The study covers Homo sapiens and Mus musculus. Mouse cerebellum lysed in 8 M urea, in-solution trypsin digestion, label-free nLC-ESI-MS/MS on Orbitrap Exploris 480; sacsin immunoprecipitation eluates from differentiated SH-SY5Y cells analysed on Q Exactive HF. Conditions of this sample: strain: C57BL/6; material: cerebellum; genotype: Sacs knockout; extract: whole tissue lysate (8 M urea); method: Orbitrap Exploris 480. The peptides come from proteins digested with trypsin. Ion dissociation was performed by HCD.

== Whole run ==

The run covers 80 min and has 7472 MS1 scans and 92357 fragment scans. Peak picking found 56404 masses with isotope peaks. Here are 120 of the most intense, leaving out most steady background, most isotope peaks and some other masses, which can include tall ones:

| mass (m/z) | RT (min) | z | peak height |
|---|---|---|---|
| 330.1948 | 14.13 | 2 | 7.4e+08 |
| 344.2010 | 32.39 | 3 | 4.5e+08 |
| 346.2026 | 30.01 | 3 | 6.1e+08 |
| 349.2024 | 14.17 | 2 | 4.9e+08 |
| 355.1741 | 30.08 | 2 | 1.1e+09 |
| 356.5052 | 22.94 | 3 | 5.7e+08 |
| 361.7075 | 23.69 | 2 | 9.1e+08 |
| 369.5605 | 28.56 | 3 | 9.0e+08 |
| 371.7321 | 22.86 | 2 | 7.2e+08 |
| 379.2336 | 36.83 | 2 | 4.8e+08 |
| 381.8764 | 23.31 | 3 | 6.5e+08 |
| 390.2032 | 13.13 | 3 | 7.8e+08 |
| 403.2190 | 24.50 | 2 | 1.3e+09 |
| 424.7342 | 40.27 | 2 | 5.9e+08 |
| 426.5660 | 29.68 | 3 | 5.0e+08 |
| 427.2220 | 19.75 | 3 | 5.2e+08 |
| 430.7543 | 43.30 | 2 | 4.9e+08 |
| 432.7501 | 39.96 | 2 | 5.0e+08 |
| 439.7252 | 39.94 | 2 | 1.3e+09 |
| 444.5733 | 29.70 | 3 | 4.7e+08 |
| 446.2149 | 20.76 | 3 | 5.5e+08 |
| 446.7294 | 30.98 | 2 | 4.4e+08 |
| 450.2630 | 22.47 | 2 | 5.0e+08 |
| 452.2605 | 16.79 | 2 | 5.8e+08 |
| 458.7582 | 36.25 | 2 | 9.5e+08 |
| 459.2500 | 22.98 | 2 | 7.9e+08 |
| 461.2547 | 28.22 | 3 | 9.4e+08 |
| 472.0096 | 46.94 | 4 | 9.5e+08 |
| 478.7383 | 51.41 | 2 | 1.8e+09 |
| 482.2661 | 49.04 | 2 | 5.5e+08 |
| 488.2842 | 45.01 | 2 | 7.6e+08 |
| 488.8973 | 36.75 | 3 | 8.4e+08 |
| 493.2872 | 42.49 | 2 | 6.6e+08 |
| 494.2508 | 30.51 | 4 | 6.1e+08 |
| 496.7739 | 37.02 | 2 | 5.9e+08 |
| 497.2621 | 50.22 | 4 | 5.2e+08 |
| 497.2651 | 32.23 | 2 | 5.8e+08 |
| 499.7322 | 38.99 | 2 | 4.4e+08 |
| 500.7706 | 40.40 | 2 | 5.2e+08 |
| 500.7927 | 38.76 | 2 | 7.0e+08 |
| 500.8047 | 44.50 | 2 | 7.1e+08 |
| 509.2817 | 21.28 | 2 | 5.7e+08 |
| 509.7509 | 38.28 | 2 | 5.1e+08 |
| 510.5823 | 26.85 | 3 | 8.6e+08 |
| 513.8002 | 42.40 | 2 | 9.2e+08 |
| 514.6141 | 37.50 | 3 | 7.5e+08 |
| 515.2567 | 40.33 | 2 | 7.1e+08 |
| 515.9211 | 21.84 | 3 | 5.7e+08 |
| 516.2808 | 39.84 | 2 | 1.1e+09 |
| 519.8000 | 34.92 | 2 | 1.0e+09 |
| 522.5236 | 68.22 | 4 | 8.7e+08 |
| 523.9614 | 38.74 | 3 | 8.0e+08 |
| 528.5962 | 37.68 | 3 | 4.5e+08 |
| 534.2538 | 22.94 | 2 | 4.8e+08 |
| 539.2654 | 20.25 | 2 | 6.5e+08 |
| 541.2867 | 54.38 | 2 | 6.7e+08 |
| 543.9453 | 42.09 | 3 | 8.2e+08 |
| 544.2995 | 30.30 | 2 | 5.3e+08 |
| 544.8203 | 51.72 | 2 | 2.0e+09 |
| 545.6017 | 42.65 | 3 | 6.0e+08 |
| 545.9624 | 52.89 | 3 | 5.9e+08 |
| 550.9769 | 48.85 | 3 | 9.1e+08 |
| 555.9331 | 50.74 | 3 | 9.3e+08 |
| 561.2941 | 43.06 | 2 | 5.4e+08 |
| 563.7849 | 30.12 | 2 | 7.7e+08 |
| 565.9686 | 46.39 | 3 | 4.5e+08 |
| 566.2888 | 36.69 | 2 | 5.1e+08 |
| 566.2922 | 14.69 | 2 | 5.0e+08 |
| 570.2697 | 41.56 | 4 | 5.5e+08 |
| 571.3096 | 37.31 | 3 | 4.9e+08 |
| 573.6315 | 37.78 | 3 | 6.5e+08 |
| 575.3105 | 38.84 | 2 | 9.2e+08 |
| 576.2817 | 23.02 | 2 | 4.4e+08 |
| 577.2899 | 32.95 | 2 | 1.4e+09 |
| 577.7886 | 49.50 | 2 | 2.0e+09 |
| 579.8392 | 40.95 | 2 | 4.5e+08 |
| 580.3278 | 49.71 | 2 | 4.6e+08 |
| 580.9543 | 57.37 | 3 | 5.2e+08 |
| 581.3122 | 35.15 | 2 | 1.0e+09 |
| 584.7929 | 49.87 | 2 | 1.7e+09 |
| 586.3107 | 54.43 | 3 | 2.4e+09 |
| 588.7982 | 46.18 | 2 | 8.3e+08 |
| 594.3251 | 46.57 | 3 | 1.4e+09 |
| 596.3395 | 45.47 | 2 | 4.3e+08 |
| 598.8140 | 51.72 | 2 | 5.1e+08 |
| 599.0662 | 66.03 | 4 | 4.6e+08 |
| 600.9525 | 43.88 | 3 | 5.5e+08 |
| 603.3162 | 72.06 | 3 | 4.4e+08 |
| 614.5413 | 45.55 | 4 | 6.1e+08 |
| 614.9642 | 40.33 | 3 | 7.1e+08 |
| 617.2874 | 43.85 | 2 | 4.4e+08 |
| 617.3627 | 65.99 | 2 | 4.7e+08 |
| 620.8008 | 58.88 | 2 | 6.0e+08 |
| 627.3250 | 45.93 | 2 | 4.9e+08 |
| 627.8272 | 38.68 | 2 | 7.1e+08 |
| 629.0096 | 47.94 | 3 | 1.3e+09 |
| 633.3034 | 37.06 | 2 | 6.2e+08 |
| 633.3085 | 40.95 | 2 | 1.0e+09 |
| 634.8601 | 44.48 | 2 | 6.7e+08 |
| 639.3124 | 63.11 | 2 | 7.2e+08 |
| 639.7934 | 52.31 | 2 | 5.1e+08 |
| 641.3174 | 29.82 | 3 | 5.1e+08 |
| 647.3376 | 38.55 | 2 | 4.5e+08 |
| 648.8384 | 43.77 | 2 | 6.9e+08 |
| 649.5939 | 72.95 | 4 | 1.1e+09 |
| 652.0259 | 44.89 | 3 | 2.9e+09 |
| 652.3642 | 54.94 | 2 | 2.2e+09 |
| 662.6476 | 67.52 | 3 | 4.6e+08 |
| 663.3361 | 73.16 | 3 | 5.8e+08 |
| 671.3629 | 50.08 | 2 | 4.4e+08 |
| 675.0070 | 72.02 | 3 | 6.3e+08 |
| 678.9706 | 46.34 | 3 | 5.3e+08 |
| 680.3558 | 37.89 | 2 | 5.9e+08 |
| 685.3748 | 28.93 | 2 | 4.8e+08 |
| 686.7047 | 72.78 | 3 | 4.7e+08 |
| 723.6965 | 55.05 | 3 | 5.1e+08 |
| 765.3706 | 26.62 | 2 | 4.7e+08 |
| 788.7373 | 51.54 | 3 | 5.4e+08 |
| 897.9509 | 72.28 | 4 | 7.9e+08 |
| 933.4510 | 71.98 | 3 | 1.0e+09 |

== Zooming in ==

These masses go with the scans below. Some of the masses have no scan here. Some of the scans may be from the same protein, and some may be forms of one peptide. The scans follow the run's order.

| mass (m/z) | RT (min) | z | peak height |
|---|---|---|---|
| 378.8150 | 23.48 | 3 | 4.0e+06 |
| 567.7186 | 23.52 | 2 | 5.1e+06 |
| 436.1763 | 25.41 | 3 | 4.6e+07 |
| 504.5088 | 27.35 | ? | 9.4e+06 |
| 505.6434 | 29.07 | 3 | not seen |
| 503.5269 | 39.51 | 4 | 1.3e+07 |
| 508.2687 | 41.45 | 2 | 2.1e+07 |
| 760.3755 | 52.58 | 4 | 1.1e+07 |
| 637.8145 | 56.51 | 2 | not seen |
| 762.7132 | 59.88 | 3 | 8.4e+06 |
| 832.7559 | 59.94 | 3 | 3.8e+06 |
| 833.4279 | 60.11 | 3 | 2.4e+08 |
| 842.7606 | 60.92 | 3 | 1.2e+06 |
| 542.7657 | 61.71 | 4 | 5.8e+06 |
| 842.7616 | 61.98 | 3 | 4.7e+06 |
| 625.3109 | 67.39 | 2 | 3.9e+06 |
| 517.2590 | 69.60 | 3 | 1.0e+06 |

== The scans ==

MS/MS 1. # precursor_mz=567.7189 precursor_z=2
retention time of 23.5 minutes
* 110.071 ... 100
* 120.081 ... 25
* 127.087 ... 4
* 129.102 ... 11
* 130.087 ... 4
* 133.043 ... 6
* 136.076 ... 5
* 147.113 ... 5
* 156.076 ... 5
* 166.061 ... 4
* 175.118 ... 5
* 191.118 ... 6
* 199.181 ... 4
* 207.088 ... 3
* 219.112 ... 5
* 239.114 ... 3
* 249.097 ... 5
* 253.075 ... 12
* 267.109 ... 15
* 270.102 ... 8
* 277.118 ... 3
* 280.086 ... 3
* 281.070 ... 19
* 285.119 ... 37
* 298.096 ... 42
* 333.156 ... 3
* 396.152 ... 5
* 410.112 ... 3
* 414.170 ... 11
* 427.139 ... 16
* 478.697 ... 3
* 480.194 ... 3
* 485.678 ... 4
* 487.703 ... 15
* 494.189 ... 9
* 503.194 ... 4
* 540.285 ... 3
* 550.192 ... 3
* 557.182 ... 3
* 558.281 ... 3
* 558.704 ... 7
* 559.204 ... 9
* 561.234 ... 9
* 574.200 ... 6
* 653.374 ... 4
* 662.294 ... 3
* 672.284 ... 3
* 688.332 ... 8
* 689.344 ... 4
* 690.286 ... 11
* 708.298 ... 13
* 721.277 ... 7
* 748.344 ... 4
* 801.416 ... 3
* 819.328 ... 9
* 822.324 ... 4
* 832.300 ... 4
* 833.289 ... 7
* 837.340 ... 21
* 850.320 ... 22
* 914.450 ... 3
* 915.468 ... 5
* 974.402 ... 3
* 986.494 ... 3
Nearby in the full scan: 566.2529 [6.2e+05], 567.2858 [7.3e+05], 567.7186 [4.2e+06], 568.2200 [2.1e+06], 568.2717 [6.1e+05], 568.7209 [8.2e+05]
Peak assignments: y2 +HE at 285.12 | y4 +FE at 561.23 | y5 +F at 708.30 | y6 +E at 837.34 | y7 +H at 974.40 | y7^2 at 487.70 | b2 +C[Carbamidomethyl]H at 298.10 | b3 +E at 427.14 | b4 +F at 574.20 | b5 +F at 721.28 | b6 +E at 850.32 | b7^2 +H at 494.19 | y2-18 at 267.11 | y3-18 at 396.15 | y5-18 at 690.29 | y6-18 at 819.33 | y7-18^2 at 478.70 | b2-18 at 280.09 | b6-18 at 832.30 | a1 at 133.04 | a2 at 270.10 | a6 at 822.32 | p-18^2 at 558.70 | p-17^2 at 559.20 | EF internal at 277.12 | imm. H at 110.07 | imm. F at 120.08
Shortlist:
#1 C[Carbamidomethyl]HEFFEHE (prob. 99%)

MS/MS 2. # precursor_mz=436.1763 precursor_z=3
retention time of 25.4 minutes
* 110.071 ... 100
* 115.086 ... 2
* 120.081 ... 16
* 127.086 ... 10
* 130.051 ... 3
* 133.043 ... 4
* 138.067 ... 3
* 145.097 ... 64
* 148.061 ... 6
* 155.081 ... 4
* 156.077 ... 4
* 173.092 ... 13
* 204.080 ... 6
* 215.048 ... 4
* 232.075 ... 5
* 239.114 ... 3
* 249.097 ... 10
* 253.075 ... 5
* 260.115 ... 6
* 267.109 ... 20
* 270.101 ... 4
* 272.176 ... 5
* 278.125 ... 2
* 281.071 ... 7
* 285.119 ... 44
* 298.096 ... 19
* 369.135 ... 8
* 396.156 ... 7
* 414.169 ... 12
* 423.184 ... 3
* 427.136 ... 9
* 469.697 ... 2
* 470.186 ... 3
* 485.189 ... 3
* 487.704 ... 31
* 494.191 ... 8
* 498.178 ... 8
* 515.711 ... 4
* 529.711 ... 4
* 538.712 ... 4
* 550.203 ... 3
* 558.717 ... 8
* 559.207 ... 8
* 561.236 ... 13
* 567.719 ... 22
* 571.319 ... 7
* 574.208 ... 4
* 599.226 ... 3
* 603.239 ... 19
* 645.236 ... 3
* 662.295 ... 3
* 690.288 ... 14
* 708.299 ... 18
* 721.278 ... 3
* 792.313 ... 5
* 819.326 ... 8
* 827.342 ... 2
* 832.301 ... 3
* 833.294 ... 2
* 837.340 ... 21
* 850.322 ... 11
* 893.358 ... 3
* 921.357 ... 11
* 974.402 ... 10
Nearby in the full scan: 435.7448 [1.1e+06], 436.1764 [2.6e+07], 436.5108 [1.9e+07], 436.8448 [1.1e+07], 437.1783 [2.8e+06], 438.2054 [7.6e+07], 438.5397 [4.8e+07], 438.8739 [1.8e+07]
Against scan 1, this peptide measures about 172.08 Da heavier. Shared peaks include scan 1's y2, y4, y5, y6, y7 and y7^2. Moved by the same mass: scan 1's b2 to 470.19 (b4 here), b3 to 599.23 (b5 here), b5 to 893.36 (b7 here).
Peak assignments: y1 +E at 148.06 | y2 +H at 285.12 | y3 +E at 414.17 | y4 +F at 561.24 | y5 +F at 708.30 | y6 +E at 837.34 | y7 +H at 974.40 | y7^2 at 487.70 | y8^2 +C[Carbamidomethyl] at 567.72 | y9^2 +A at 603.24 | b2 +TA at 173.09 | b4 +C[Carbamidomethyl]H at 470.19 | b5 +E at 599.23 | b7 +FF at 893.36 | y1-18 at 130.05 | y2-18 at 267.11 | y3-18 at 396.16 | y5-18 at 690.29 | y6-18 at 819.33 | y8-18^2 at 558.72 | b2-18 at 155.08 | a2 at 145.10 | AC[Carbamidomethyl]-28 internal at 204.08 | AC[Carbamidomethyl] internal at 232.08 | C[Carbamidomethyl]H-28 internal at 270.10 | C[Carbamidomethyl]H internal at 298.10 | AC[Carbamidomethyl]H internal at 369.14 | AC[Carbamidomethyl]HE internal at 498.18 | C[Carbamidomethyl]HEF internal at 574.21 | imm. H at 110.07 | imm. F at 120.08 | imm. C(cam) at 133.04
Shortlist:
#1 TAC[Carbamidomethyl]HEFFEHE (prob. 99%)

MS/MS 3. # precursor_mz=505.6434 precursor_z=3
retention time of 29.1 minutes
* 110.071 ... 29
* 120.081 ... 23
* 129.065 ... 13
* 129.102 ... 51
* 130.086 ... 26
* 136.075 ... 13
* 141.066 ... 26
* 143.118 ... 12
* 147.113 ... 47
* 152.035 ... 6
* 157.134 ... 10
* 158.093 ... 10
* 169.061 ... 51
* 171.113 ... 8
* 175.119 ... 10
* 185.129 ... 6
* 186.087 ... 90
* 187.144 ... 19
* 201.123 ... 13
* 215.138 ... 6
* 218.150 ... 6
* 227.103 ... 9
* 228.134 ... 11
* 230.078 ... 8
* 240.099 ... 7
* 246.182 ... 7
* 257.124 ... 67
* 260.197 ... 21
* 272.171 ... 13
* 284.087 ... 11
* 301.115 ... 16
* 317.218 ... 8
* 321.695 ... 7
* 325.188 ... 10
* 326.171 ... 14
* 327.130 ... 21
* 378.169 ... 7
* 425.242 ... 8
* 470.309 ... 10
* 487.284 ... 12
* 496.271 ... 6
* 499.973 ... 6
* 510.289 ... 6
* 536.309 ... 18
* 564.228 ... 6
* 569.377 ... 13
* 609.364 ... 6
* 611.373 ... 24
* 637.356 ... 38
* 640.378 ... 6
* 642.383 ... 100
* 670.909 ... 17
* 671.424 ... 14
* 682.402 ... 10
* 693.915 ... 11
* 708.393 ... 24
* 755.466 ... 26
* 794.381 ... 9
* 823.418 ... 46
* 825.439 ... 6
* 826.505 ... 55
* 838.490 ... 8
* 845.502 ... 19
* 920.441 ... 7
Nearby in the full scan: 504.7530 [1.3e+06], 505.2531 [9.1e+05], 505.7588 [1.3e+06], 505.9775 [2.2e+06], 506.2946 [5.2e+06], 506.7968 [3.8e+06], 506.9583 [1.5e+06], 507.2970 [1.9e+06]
Peak assignments: y1 +K at 147.11 | y7 at 845.50 | b4 at 470.31 | b5 +V at 569.38 | b11^2 at 611.37 | y1-18 at 129.10 | y1-17 at 130.09 | p-17^3 at 499.97 | imm. F at 120.08
Shortlist:
#1 LRTVVTPARVQFK (prob. 90%)

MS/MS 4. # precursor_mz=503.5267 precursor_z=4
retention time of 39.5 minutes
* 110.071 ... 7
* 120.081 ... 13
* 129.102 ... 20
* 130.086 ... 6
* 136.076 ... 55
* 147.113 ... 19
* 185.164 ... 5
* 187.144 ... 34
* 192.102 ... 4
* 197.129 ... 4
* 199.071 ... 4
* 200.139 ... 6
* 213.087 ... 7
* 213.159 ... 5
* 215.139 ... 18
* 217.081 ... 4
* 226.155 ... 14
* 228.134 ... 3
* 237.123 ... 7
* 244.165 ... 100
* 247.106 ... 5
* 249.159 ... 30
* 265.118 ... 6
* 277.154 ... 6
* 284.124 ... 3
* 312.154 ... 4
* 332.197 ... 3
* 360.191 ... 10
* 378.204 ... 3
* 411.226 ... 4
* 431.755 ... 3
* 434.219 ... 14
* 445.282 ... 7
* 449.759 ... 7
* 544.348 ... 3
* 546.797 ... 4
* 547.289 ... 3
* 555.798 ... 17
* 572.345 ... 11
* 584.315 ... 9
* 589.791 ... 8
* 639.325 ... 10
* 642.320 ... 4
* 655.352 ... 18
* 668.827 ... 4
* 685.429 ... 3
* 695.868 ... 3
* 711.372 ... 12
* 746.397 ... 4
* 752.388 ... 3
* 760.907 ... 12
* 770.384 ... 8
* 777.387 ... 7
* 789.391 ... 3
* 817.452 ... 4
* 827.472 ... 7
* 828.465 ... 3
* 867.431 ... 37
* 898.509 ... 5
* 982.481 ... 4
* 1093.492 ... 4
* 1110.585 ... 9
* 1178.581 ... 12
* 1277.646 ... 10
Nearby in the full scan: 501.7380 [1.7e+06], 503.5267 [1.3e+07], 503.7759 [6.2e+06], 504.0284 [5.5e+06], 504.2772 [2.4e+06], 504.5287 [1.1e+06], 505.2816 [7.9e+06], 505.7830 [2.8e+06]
Peak assignments: y1 +K at 147.11 | y2 +P at 244.17 | y7 at 827.47 | y8 +A at 898.51 | y8^2 at 449.76 | y10 +PD at 1110.59 | y10^2 at 555.80 | y13^2 +LT[Dehydrated]D at 711.37 | y14^2 +V at 760.91 | y15^2 +L at 817.45 | b2 +LY at 277.15 | b3 +T at 378.20 | y1-18 at 129.10 | y1-17 at 130.09 | y2-18 at 226.16 | y10-18^2 at 546.80 | y10-17^2 at 547.29 | y14-17^2 at 752.39 | b3-18 at 360.19 | b5-18 at 572.35 | b6-18 at 685.43 | a2 at 249.16 | LV-28 internal at 185.16 | TL-28 internal at 187.14 | LT[Dehydrated] internal at 197.13 | T[Dehydrated]D internal at 199.07 | DP internal at 213.09 | LV internal at 213.16 | TL internal at 215.14 | YT-28 internal at 237.12 | YT-18 internal at 247.11 | YT internal at 265.12 | PDA internal at 284.12 | LT[Dehydrated]D internal at 312.15 | VLT[Dehydrated]D internal at 411.23 | PSRKD internal at 584.32 | imm. Y at 136.08
Shortlist:
#1 LYTLVLT[Dehydrated]DPDAPSRKDPK (prob. 60%)
#2 LYTLVLTD[Dehydrated]PDAPSRKDPK (prob. 25%)

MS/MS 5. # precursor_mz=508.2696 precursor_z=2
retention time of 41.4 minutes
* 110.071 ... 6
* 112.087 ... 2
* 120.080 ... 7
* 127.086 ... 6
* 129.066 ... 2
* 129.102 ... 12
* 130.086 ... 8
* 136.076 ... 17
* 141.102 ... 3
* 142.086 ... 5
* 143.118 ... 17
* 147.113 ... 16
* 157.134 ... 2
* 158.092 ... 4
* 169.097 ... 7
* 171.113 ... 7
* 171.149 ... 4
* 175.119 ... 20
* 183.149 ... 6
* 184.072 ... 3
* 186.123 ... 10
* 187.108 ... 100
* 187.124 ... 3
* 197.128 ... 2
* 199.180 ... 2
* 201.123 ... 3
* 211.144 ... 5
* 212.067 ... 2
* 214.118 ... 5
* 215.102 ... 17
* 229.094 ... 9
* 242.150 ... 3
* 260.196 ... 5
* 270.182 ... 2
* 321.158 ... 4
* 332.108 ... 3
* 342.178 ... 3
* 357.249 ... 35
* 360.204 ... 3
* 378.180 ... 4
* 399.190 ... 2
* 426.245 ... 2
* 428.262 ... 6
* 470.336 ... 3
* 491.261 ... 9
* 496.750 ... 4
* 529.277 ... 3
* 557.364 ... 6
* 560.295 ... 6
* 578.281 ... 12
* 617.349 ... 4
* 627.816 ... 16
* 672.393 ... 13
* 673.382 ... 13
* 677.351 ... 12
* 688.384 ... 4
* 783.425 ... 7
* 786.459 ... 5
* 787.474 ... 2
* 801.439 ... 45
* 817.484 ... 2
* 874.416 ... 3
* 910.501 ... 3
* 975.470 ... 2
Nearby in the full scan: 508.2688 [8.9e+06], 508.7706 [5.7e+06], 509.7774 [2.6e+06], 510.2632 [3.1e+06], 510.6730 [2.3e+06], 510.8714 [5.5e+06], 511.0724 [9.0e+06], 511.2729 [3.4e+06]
Peak assignments: y1 +K at 147.11 | y2 +I at 260.20 | y3 +P at 357.25 | y4 +L at 470.34 | y5 +S at 557.36 | y6 +D at 672.39 | y7 +E at 801.44 | b2 +DV at 215.10 | y1-18 at 129.10 | y1-17 at 130.09 | y5-18^2 at 270.18 | y7-18 at 783.43 | a2 at 187.11 | LP-28 internal at 183.15 | SL internal at 201.12 | LP internal at 211.14 | EDS internal at 332.11
Shortlist:
#1 DVEDSLPIK (prob. 99%)

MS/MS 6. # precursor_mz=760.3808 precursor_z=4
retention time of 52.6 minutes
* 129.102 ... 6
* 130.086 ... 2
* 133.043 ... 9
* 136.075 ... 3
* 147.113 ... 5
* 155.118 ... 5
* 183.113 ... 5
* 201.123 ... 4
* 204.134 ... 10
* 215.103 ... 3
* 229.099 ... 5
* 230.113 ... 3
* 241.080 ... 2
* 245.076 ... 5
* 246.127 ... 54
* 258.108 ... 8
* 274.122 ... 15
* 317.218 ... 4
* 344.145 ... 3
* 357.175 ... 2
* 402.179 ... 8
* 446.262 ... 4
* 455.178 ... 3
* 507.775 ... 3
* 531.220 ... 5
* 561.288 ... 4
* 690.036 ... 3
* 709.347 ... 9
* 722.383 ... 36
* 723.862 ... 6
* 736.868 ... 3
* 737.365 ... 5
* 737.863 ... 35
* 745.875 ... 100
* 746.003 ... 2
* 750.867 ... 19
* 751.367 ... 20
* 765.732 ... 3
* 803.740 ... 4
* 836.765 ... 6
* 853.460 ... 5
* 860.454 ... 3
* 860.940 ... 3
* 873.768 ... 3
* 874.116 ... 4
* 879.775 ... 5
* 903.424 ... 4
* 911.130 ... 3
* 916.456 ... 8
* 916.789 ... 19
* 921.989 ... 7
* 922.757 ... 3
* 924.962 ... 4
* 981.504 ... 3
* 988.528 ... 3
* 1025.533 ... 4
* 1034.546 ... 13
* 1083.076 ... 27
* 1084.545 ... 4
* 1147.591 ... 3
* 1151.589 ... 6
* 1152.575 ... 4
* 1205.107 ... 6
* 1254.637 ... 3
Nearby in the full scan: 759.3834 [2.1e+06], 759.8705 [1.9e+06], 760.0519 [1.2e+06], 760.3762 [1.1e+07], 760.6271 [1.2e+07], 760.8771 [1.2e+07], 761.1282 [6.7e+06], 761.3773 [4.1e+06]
Peak assignments: y1 +K at 147.11 | y2 +G at 204.13 | y3 +L at 317.22 | y4 +E at 446.26 | y5 +D at 561.29 | y10 at 988.53 | y11 +Y at 1151.59 | y16^2 at 853.46 | y17^2 +H at 921.99 | y19^2 +PQ at 1034.55 | y19^3 at 690.04 | y20^2 +P at 1083.08 | y20^3 at 722.38 | y21^2 +E at 1147.59 | y22^2 +D at 1205.11 | y22^3 at 803.74 | y23^2 +V at 1254.64 | y23^3 at 836.77 | y24^3 +E at 879.78 | b2 +C[Carbamidomethyl]L at 274.12 | b3 +Q at 402.18 | b4 +E at 531.22 | y1-18 at 129.10 | y1-17 at 130.09 | y19-18^2 at 1025.53 | a1 at 133.04 | a2 at 246.13 | VT-18 internal at 183.11 | VT internal at 201.12 | VD internal at 215.10 | QE-28 internal at 230.11 | DE internal at 245.08 | QE internal at 258.11 | EVD internal at 344.15 | QEV internal at 357.18 | imm. Y at 136.08
Shortlist:
#1 C[Carbamidomethyl]LQEVDEPPQHALRVDYAGVTVDELGK (prob. 99%)

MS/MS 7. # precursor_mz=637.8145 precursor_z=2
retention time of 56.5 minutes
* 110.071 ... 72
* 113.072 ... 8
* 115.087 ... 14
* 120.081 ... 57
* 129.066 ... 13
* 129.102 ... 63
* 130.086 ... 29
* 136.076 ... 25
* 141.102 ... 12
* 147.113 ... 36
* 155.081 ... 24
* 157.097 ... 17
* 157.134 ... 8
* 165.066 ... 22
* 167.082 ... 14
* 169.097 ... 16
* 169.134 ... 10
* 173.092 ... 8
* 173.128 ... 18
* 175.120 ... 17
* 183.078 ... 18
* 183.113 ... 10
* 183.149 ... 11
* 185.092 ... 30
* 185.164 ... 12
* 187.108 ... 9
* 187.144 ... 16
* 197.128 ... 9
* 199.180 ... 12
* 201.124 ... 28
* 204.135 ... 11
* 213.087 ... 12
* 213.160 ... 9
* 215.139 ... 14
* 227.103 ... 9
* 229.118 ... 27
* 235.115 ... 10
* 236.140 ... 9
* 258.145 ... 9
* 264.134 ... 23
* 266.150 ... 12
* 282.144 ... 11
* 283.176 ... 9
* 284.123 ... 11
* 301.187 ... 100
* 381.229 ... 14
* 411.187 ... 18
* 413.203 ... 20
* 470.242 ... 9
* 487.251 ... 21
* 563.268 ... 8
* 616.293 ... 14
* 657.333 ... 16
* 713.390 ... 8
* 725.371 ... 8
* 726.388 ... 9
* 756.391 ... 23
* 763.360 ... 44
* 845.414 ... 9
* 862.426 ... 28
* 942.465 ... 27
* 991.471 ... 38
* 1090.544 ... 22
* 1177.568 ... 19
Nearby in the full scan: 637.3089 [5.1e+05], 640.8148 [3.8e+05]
Peak assignments: y1 +K at 147.11 | y2 +G at 204.14 | y3 +P at 301.19 | y5 +GE at 487.25 | y6 +E at 616.29 | y7 +F at 763.36 | y8 +V at 862.43 | y9 +E at 991.47 | y10 +V at 1090.54 | y11 +S at 1177.57 | b2 +PS at 185.09 | b4 +VE at 413.20 | b8 at 845.41 | y1-18 at 129.10 | y1-17 at 130.09 | y2-17 at 187.11 | y3-18 at 283.18 | b2-18 at 167.08 | b3-18 at 266.15 | a2 at 157.10 | PG internal at 155.08 | VE-28 internal at 201.12 | EP internal at 227.10 | VE internal at 229.12 | GEP internal at 284.12 | imm. F at 120.08
Shortlist:
#1 PSVEVFEGEPGK (prob. 99%)

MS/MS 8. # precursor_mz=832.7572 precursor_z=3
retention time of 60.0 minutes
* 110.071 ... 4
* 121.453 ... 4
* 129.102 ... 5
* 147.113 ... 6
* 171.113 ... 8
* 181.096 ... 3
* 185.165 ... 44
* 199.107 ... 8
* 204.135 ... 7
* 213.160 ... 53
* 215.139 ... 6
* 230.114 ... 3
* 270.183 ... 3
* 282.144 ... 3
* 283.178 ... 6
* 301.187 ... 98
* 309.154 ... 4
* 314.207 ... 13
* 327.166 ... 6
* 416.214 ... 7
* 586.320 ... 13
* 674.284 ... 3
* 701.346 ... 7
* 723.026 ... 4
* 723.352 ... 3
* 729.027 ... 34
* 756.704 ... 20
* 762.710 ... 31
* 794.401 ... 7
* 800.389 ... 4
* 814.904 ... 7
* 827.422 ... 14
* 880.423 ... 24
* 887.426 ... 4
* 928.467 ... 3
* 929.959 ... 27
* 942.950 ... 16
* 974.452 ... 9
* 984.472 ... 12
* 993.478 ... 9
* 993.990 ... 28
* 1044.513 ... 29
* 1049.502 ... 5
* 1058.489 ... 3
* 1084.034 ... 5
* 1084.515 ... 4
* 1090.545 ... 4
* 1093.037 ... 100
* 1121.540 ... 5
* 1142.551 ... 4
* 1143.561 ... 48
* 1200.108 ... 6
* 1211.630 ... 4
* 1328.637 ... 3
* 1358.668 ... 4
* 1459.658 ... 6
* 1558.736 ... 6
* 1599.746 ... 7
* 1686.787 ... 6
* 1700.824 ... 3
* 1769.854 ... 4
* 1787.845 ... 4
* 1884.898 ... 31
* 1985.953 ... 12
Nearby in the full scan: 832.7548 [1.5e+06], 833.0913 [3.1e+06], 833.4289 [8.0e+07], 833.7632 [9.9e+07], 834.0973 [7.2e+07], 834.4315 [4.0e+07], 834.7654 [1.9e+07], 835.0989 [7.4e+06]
Peak assignments: y1 +K at 147.11 | y2 +G at 204.14 | y3 +P at 301.19 | y4 +D at 416.21 | y6 +GL at 586.32 | y7 +D at 701.35 | y8 +W at 887.43 | y9 +S at 974.45 | y13 at 1358.67 | y15^2 +NR at 814.90 | y16^2 +M at 880.42 | y17^2 +V at 929.96 | y18^2 +Q at 993.99 | y21^2 +TP[Oxidation]T[Dehydrated] at 1142.55 | b2 +VL at 213.16 | b3 +T at 314.21 | y1-18 at 129.10 | y3-18 at 283.18 | a2 at 185.17 | GL internal at 171.11 | LT internal at 215.14
Shortlist:
#1 VLTP[Oxidation]T[Dehydrated]QVMNRPSSISWDGLDPGK (prob. 90%)

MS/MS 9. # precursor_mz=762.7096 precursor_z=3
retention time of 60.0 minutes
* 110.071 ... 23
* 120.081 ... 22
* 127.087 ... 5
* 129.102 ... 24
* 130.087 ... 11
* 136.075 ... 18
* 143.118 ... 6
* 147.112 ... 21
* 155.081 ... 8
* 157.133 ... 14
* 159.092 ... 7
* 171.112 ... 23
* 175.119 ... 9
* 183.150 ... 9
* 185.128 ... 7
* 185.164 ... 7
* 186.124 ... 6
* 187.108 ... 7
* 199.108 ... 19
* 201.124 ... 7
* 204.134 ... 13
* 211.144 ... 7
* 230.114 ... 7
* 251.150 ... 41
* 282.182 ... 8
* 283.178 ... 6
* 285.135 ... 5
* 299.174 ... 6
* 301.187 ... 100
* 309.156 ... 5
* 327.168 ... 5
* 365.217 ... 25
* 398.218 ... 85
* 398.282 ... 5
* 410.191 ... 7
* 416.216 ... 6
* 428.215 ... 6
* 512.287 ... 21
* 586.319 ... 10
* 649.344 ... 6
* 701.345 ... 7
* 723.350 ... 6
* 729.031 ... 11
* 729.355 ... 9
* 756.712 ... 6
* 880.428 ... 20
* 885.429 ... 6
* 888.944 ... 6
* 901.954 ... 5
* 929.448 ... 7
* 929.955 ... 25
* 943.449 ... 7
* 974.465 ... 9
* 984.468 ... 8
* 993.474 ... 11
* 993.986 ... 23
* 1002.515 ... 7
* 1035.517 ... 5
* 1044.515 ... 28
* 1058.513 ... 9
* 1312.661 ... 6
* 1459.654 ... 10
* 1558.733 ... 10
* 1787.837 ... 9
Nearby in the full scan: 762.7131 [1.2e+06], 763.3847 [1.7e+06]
Against scan 8, this peptide measures about 210.14 Da lighter. Shared peaks include scan 8's y3, y4, y6, y7, y9, y16^2, y17^2 and y18^2.
Peak assignments: y1 +K at 147.11 | y2 +G at 204.13 | y3 +P at 301.19 | y4 +D at 416.22 | y6 +GL at 586.32 | y7 +D at 701.35 | y9 +SW at 974.47 | y16^2 at 880.43 | y17^2 +V at 929.96 | y18^2 +Q at 993.99 | y19^2 +T at 1044.52 | y20^3 +P at 729.03 | b2 +TP at 199.11 | b4 +TQ at 428.22 | b12 at 1312.66 | b18^2 at 993.47 | y1-18 at 129.10 | y1-17 at 130.09 | y2-18 at 186.12 | y2-17 at 187.11 | y3-18 at 283.18 | y19-18^2 at 1035.52 | b18-18^2 at 984.47 | a2 at 171.11 | p-18^3 at 756.71 | PG-28 internal at 127.09 | PG internal at 155.08 | SI internal at 201.12 | TQ internal at 230.11 | PTQ-18 internal at 309.16 | PTQ internal at 327.17 | imm. W at 159.09
Shortlist:
#1 TPTQVMNRPSSISWDGLDPGK (prob. 99%)

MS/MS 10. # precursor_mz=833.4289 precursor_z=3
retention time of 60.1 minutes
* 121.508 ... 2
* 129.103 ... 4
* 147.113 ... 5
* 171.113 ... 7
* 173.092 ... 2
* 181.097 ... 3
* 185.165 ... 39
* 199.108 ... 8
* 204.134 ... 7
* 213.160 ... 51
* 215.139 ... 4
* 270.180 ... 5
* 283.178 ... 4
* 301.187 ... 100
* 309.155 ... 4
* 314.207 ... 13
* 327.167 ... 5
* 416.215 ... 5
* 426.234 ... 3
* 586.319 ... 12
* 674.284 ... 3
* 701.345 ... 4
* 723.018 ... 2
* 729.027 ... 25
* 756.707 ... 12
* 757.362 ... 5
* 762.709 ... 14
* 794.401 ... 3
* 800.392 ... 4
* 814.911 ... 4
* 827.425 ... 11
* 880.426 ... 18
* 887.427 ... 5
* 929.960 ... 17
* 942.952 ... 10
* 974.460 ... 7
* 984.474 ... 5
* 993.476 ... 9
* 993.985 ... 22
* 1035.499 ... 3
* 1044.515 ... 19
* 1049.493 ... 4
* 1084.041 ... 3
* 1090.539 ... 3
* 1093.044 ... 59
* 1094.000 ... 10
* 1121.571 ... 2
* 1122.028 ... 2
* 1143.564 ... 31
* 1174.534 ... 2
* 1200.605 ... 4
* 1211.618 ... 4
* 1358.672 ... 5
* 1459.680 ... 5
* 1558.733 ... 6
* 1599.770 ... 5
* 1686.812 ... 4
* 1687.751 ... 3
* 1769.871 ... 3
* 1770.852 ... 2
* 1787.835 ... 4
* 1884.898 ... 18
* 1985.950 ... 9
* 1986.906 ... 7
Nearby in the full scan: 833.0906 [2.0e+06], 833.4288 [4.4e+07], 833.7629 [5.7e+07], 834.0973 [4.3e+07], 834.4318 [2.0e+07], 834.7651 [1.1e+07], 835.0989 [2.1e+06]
Relative to scan 9, the neutral mass is about 212.16 Da heavier. The peaks in common include scan 9's y6, y7, y9, y16^2, y17^2, y18^2, y19^2 and y20^3.
Peak assignments: y1 +K at 147.11 | y2 +G at 204.13 | y3 +P at 301.19 | y4 +D at 416.22 | y6 +GL at 586.32 | y7 +D at 701.35 | y8 +W at 887.43 | y9 +S at 974.46 | y13 at 1358.67 | y15^2 +NR at 814.91 | y16^2 +M at 880.43 | y17^2 +V at 929.96 | y18^2 +Q at 993.99 | y19^2 +T at 1044.52 | y20^2 +P at 1093.04 | y20^3 at 729.03 | y21^2 +T at 1143.56 | y21^3 at 762.71 | b2 +VL at 213.16 | b3 +T at 314.21 | y1-18 at 129.10 | y3-18 at 283.18 | y19-18^2 at 1035.50 | y20-18^2 at 1084.04 | b20-18^2 at 1090.54 | a2 at 185.17 | p-18^3 at 827.43 | GL internal at 171.11 | TP-18 internal at 181.10 | TP internal at 199.11 | LT internal at 215.14 | PTQ-18 internal at 309.16 | PTQ internal at 327.17 | PTQV internal at 426.23
Shortlist:
#1 VLTPTQVMNRPSSISWDGLDPGK (prob. 99%)

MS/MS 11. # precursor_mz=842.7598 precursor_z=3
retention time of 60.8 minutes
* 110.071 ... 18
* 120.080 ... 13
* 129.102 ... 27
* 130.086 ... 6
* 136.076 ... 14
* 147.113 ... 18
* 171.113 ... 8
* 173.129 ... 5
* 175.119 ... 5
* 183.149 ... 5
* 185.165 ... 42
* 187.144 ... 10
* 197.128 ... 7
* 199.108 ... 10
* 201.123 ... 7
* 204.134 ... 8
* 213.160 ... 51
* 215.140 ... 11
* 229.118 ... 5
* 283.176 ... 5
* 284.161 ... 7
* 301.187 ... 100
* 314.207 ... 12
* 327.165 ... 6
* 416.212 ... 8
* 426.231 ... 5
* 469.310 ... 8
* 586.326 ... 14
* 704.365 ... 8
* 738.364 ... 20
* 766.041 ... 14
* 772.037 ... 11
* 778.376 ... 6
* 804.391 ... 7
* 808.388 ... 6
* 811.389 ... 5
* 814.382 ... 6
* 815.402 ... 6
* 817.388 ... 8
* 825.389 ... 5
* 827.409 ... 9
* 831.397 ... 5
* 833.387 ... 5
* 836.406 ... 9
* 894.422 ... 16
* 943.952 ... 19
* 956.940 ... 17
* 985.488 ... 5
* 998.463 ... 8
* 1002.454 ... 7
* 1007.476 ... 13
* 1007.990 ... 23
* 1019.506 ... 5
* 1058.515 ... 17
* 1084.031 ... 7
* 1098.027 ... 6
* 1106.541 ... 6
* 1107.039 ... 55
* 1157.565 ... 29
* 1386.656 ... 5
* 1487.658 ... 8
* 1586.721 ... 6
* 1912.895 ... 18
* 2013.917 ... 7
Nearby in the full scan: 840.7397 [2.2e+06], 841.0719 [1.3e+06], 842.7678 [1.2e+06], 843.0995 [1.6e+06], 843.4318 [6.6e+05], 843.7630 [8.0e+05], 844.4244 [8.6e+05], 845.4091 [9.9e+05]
Against scan 10, this peptide measures about 27.99 Da heavier. The peaks in common include scan 10's b2, b3, y1, y2, y3, y4 and y6. Shifted by that mass, divided by the ion's charge: that scan's y9 to 1002.45, y13 to 1386.66, y16^2 to 894.42, y17^2 to 943.95, y18^2 to 1007.99.
Peak assignments: y1 +K at 147.11 | y2 +G at 204.13 | y3 +P at 301.19 | y4 +D at 416.21 | y6 +GL at 586.33 | y9 +S[Formyl]WD at 1002.45 | y13 at 1386.66 | y16^2 +MNR at 894.42 | y17^2 +V at 943.95 | y18^2 +Q at 1007.99 | y19^2 +T at 1058.52 | y20^2 +P at 1107.04 | y20^3 at 738.36 | y21^2 +T at 1157.57 | y21^3 at 772.04 | b2 +VL at 213.16 | b3 +T at 314.21 | y1-18 at 129.10 | y1-17 at 130.09 | y3-18 at 283.18 | y3-17 at 284.16 | y20-18^2 at 1098.03 | a2 at 185.17 | GL internal at 171.11 | SI-28 internal at 173.13 | LT-28 internal at 187.14 | LT-18 internal at 197.13 | TP internal at 199.11 | SI internal at 201.12 | LT internal at 215.14 | IS[Formyl] internal at 229.12 | PTQ internal at 327.17
Shortlist:
#1 VLTPTQVMNRPSSIS[Formyl]WDGLDPGK (prob. 80%)

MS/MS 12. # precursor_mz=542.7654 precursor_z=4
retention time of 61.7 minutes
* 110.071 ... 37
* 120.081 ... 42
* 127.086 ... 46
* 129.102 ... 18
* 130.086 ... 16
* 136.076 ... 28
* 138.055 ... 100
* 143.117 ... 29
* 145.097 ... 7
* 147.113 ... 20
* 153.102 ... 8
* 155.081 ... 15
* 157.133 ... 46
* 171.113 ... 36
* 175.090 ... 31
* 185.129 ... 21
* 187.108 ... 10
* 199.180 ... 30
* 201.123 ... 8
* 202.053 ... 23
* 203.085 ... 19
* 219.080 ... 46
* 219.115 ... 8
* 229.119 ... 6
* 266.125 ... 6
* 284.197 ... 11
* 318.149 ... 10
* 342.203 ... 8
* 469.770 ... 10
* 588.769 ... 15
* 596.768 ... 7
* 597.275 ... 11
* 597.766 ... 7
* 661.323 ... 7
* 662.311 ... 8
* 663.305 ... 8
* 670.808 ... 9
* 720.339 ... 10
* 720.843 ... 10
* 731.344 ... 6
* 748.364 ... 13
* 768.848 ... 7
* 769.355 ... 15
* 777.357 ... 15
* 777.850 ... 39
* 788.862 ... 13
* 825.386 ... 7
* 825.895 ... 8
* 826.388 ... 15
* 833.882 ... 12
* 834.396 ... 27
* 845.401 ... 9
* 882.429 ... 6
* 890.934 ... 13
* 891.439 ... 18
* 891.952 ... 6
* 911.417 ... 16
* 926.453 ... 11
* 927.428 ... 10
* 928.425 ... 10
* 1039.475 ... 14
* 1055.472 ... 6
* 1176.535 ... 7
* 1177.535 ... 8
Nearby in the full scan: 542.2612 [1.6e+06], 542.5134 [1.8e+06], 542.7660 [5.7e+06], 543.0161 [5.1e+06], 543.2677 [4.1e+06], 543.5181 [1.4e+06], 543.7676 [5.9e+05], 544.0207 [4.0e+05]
Peak assignments: no ion series assigned
Shortlist: unknown

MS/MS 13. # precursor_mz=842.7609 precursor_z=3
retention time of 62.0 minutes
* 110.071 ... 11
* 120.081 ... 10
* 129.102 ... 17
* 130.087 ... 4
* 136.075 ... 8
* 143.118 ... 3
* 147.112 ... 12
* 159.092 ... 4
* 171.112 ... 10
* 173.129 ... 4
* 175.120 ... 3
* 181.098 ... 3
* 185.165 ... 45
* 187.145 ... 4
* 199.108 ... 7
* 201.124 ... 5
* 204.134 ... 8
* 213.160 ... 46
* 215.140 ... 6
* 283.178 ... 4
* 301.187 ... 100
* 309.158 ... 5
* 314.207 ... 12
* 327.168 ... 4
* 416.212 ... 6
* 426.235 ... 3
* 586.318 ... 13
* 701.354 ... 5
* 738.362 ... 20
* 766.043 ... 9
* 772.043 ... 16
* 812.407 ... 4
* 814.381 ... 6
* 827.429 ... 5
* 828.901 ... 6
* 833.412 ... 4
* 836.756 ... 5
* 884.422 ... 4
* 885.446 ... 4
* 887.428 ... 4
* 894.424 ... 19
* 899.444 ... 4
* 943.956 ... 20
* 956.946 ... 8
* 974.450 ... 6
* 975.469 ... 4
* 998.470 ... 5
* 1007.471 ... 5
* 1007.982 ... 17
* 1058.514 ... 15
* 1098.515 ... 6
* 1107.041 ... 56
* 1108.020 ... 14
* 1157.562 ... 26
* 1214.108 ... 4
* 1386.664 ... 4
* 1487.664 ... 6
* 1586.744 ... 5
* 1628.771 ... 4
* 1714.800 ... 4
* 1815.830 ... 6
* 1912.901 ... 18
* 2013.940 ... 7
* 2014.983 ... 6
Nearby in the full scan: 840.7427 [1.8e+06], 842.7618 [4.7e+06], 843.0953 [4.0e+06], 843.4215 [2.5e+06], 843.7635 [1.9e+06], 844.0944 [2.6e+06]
Peak assignments: y1 +K at 147.11 | y2 +G at 204.13 | y3 +P at 301.19 | y4 +D at 416.21 | y6 +GL at 586.32 | y7 +D at 701.35 | y8 +W at 887.43 | y9 +S at 974.45 | y13 at 1386.66 | y15^2 +NR at 828.90 | y16^2 +M at 894.42 | y17^2 +V at 943.96 | y18 +Q at 2014.98 | y18^2 at 1007.98 | y19^2 +T at 1058.51 | y20^2 +P at 1107.04 | y20^3 at 738.36 | y21^2 +T at 1157.56 | y21^3 at 772.04 | y22^2 +L at 1214.11 | b2 +VL at 213.16 | b3 +T at 314.21 | y1-18 at 129.10 | y1-17 at 130.09 | y3-18 at 283.18 | y20-17^2 at 1098.52 | a2 at 185.17 | p-18^3 at 836.76 | GL-28 internal at 143.12 | GL internal at 171.11 | SI-28 internal at 173.13 | TP-18 internal at 181.10 | LT-28 internal at 187.15 | TP internal at 199.11 | SI internal at 201.12 | LT internal at 215.14 | PTQ-18 internal at 309.16 | PTQ internal at 327.17 | PTQV internal at 426.24 | imm. W at 159.09
Shortlist:
#1 VLTPTQVMNRPS[Formyl]SISWDGLDPGK (prob. 40%)
#2 VLTPTQVMNRPSS[Formyl]ISWDGLDPGK (prob. 40%)

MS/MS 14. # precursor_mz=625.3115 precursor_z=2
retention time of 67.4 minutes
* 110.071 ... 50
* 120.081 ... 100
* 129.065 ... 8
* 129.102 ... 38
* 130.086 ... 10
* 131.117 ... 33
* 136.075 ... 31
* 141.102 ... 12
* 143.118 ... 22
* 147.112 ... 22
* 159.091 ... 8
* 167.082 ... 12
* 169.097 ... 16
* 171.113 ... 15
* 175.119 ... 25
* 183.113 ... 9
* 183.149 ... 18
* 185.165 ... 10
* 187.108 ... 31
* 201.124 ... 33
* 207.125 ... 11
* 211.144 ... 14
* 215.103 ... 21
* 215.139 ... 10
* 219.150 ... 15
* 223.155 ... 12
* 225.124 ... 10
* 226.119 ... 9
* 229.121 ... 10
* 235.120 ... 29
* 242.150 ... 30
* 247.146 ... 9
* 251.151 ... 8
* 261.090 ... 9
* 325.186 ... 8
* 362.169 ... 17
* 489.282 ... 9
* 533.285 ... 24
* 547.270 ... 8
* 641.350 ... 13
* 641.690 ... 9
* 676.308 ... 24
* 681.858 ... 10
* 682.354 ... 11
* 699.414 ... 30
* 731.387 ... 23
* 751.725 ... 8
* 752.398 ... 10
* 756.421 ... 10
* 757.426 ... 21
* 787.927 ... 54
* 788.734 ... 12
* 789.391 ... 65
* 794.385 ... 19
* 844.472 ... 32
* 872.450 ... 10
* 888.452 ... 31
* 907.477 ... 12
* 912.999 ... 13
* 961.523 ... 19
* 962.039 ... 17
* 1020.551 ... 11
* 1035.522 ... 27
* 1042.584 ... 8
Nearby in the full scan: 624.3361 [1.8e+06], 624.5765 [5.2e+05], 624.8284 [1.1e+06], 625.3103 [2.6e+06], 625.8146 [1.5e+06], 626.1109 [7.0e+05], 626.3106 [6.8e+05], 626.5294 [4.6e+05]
Peak assignments: y1 +R at 175.12 | y4 +EWG at 547.27 | y5 +E at 676.31 | y6 +I at 789.39 | y7 +V at 888.45 | y8 +F at 1035.52 | b2 +DV at 215.10 | b3 +F at 362.17 | a2 at 187.11 | imm. F at 120.08 | imm. W at 159.09
Shortlist:
#1 DVFVIEEWGR (prob. 99%)

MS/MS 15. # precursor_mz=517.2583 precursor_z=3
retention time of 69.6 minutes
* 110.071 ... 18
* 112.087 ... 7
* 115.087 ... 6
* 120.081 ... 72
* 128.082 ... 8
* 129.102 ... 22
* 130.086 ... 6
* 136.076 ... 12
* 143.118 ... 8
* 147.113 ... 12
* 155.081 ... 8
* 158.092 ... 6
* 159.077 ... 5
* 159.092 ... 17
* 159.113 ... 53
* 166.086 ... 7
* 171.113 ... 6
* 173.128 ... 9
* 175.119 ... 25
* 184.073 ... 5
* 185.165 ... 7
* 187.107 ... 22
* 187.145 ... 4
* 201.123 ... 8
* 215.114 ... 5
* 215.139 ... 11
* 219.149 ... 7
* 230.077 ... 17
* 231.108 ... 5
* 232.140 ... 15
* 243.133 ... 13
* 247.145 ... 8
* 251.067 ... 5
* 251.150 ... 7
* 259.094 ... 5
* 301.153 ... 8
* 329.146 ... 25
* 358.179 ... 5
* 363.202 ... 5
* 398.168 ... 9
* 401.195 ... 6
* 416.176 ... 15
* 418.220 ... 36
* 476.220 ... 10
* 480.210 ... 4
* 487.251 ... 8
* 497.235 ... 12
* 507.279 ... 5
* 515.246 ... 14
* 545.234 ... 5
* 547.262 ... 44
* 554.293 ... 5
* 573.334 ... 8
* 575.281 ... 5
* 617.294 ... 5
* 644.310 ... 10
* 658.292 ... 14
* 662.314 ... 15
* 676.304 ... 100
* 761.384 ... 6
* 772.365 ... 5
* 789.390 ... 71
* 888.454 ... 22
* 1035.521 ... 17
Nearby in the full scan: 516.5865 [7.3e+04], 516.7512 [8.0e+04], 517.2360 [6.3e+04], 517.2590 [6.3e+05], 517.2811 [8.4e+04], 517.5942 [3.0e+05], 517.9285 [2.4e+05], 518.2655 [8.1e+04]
Relative to scan 14, the neutral mass is about 300.14 Da heavier. Recurring here: that scan's y1, y4, y5, y6, y7 and y8. Shifted by that mass: scan 14's b2 to 515.25 (b5 here), b3 to 662.31 (b6 here).
Peak assignments: y1 +R at 175.12 | y2 +G at 232.14 | y3 +W at 418.22 | y4 +E at 547.26 | y5 +E at 676.30 | y6 +I at 789.39 | y7 +V at 888.45 | y8 +F at 1035.52 | b2 +SV at 187.11 | b3 +N at 301.15 | b4 +D at 416.18 | b5 +V at 515.25 | b6 +F at 662.31 | b7 +V at 761.38 | y1-17 at 158.09 | y2-17 at 215.11 | y3-17 at 401.20 | y5-18 at 658.29 | y6-17 at 772.37 | b4-18 at 398.17 | b5-18 at 497.24 | b6-18 at 644.31 | a2 at 159.11 | a5 at 487.25 | IE-28 internal at 215.14 | VF-28 internal at 219.15 | ND internal at 230.08 | IE internal at 243.13 | VF internal at 247.15 | EE internal at 259.09 | VND internal at 329.15 | imm. R-17 at 112.09 | imm. F at 120.08 | imm. W at 159.09
Shortlist:
#1 SVNDVFVIEEWGR (prob. 99%)

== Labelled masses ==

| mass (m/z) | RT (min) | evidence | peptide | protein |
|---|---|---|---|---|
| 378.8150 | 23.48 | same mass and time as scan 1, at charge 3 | C[Carbamidomethyl]HEFFEHE | S100b |
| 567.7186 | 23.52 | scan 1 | C[Carbamidomethyl]HEFFEHE | S100b |
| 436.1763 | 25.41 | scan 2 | TAC[Carbamidomethyl]HEFFEHE | S100b |
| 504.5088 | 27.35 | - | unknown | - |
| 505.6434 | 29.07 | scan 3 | LRTVVTPARVQFK | Lypla2 |
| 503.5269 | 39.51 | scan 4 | LYTLVLT[Dehydrated]DPDAPSRKDPK (site uncertain) | Pebp1 |
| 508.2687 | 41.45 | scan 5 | DVEDSLPIK | Son |
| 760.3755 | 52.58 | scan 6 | C[Carbamidomethyl]LQEVDEPPQHALRVDYAGVTVDELGK | Pebp1 |
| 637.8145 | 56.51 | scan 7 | PSVEVFEGEPGK | Prdx5 |
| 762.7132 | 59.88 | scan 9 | TPTQVMNRPSSISWDGLDPGK | Pebp1 |
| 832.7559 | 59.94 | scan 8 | VLTP[Oxidation]T[Dehydrated]QVMNRPSSISWDGLDPGK | Pebp1 |
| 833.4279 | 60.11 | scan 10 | VLTPTQVMNRPSSISWDGLDPGK | Pebp1 |
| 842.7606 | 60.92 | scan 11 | VLTPTQVMNRPSSIS[Formyl]WDGLDPGK (uncertain) | Pebp1, if the peptide is right |
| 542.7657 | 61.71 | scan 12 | unknown | - |
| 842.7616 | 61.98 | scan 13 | VLTPTQVMNRPS[Formyl]SISWDGLDPGK (site uncertain) | Pebp1 |
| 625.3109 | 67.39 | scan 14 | DVFVIEEWGR | Prdx5 |
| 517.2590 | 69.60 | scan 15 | SVNDVFVIEEWGR | Prdx5 |

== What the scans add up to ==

- Scans 1 and 2: 2 peptides of Protein S100-B (S100b, P50114). These scans cover residues 83-92 of its 92 residues.
- Scans 4, 6, 8, 9, 10 and 13: 4 peptides of Phosphatidylethanolamine-binding protein 1 (Pebp1, P70296). These scans cover residues 13-80 of its 187 residues. Scan 11 may belong here too.
- Scans 7, 14 and 15: 3 peptides of Peroxiredoxin-5, mitochondrial (Prdx5, P99029). These scans cover residues 59-70 and 123-135 of its 210 residues.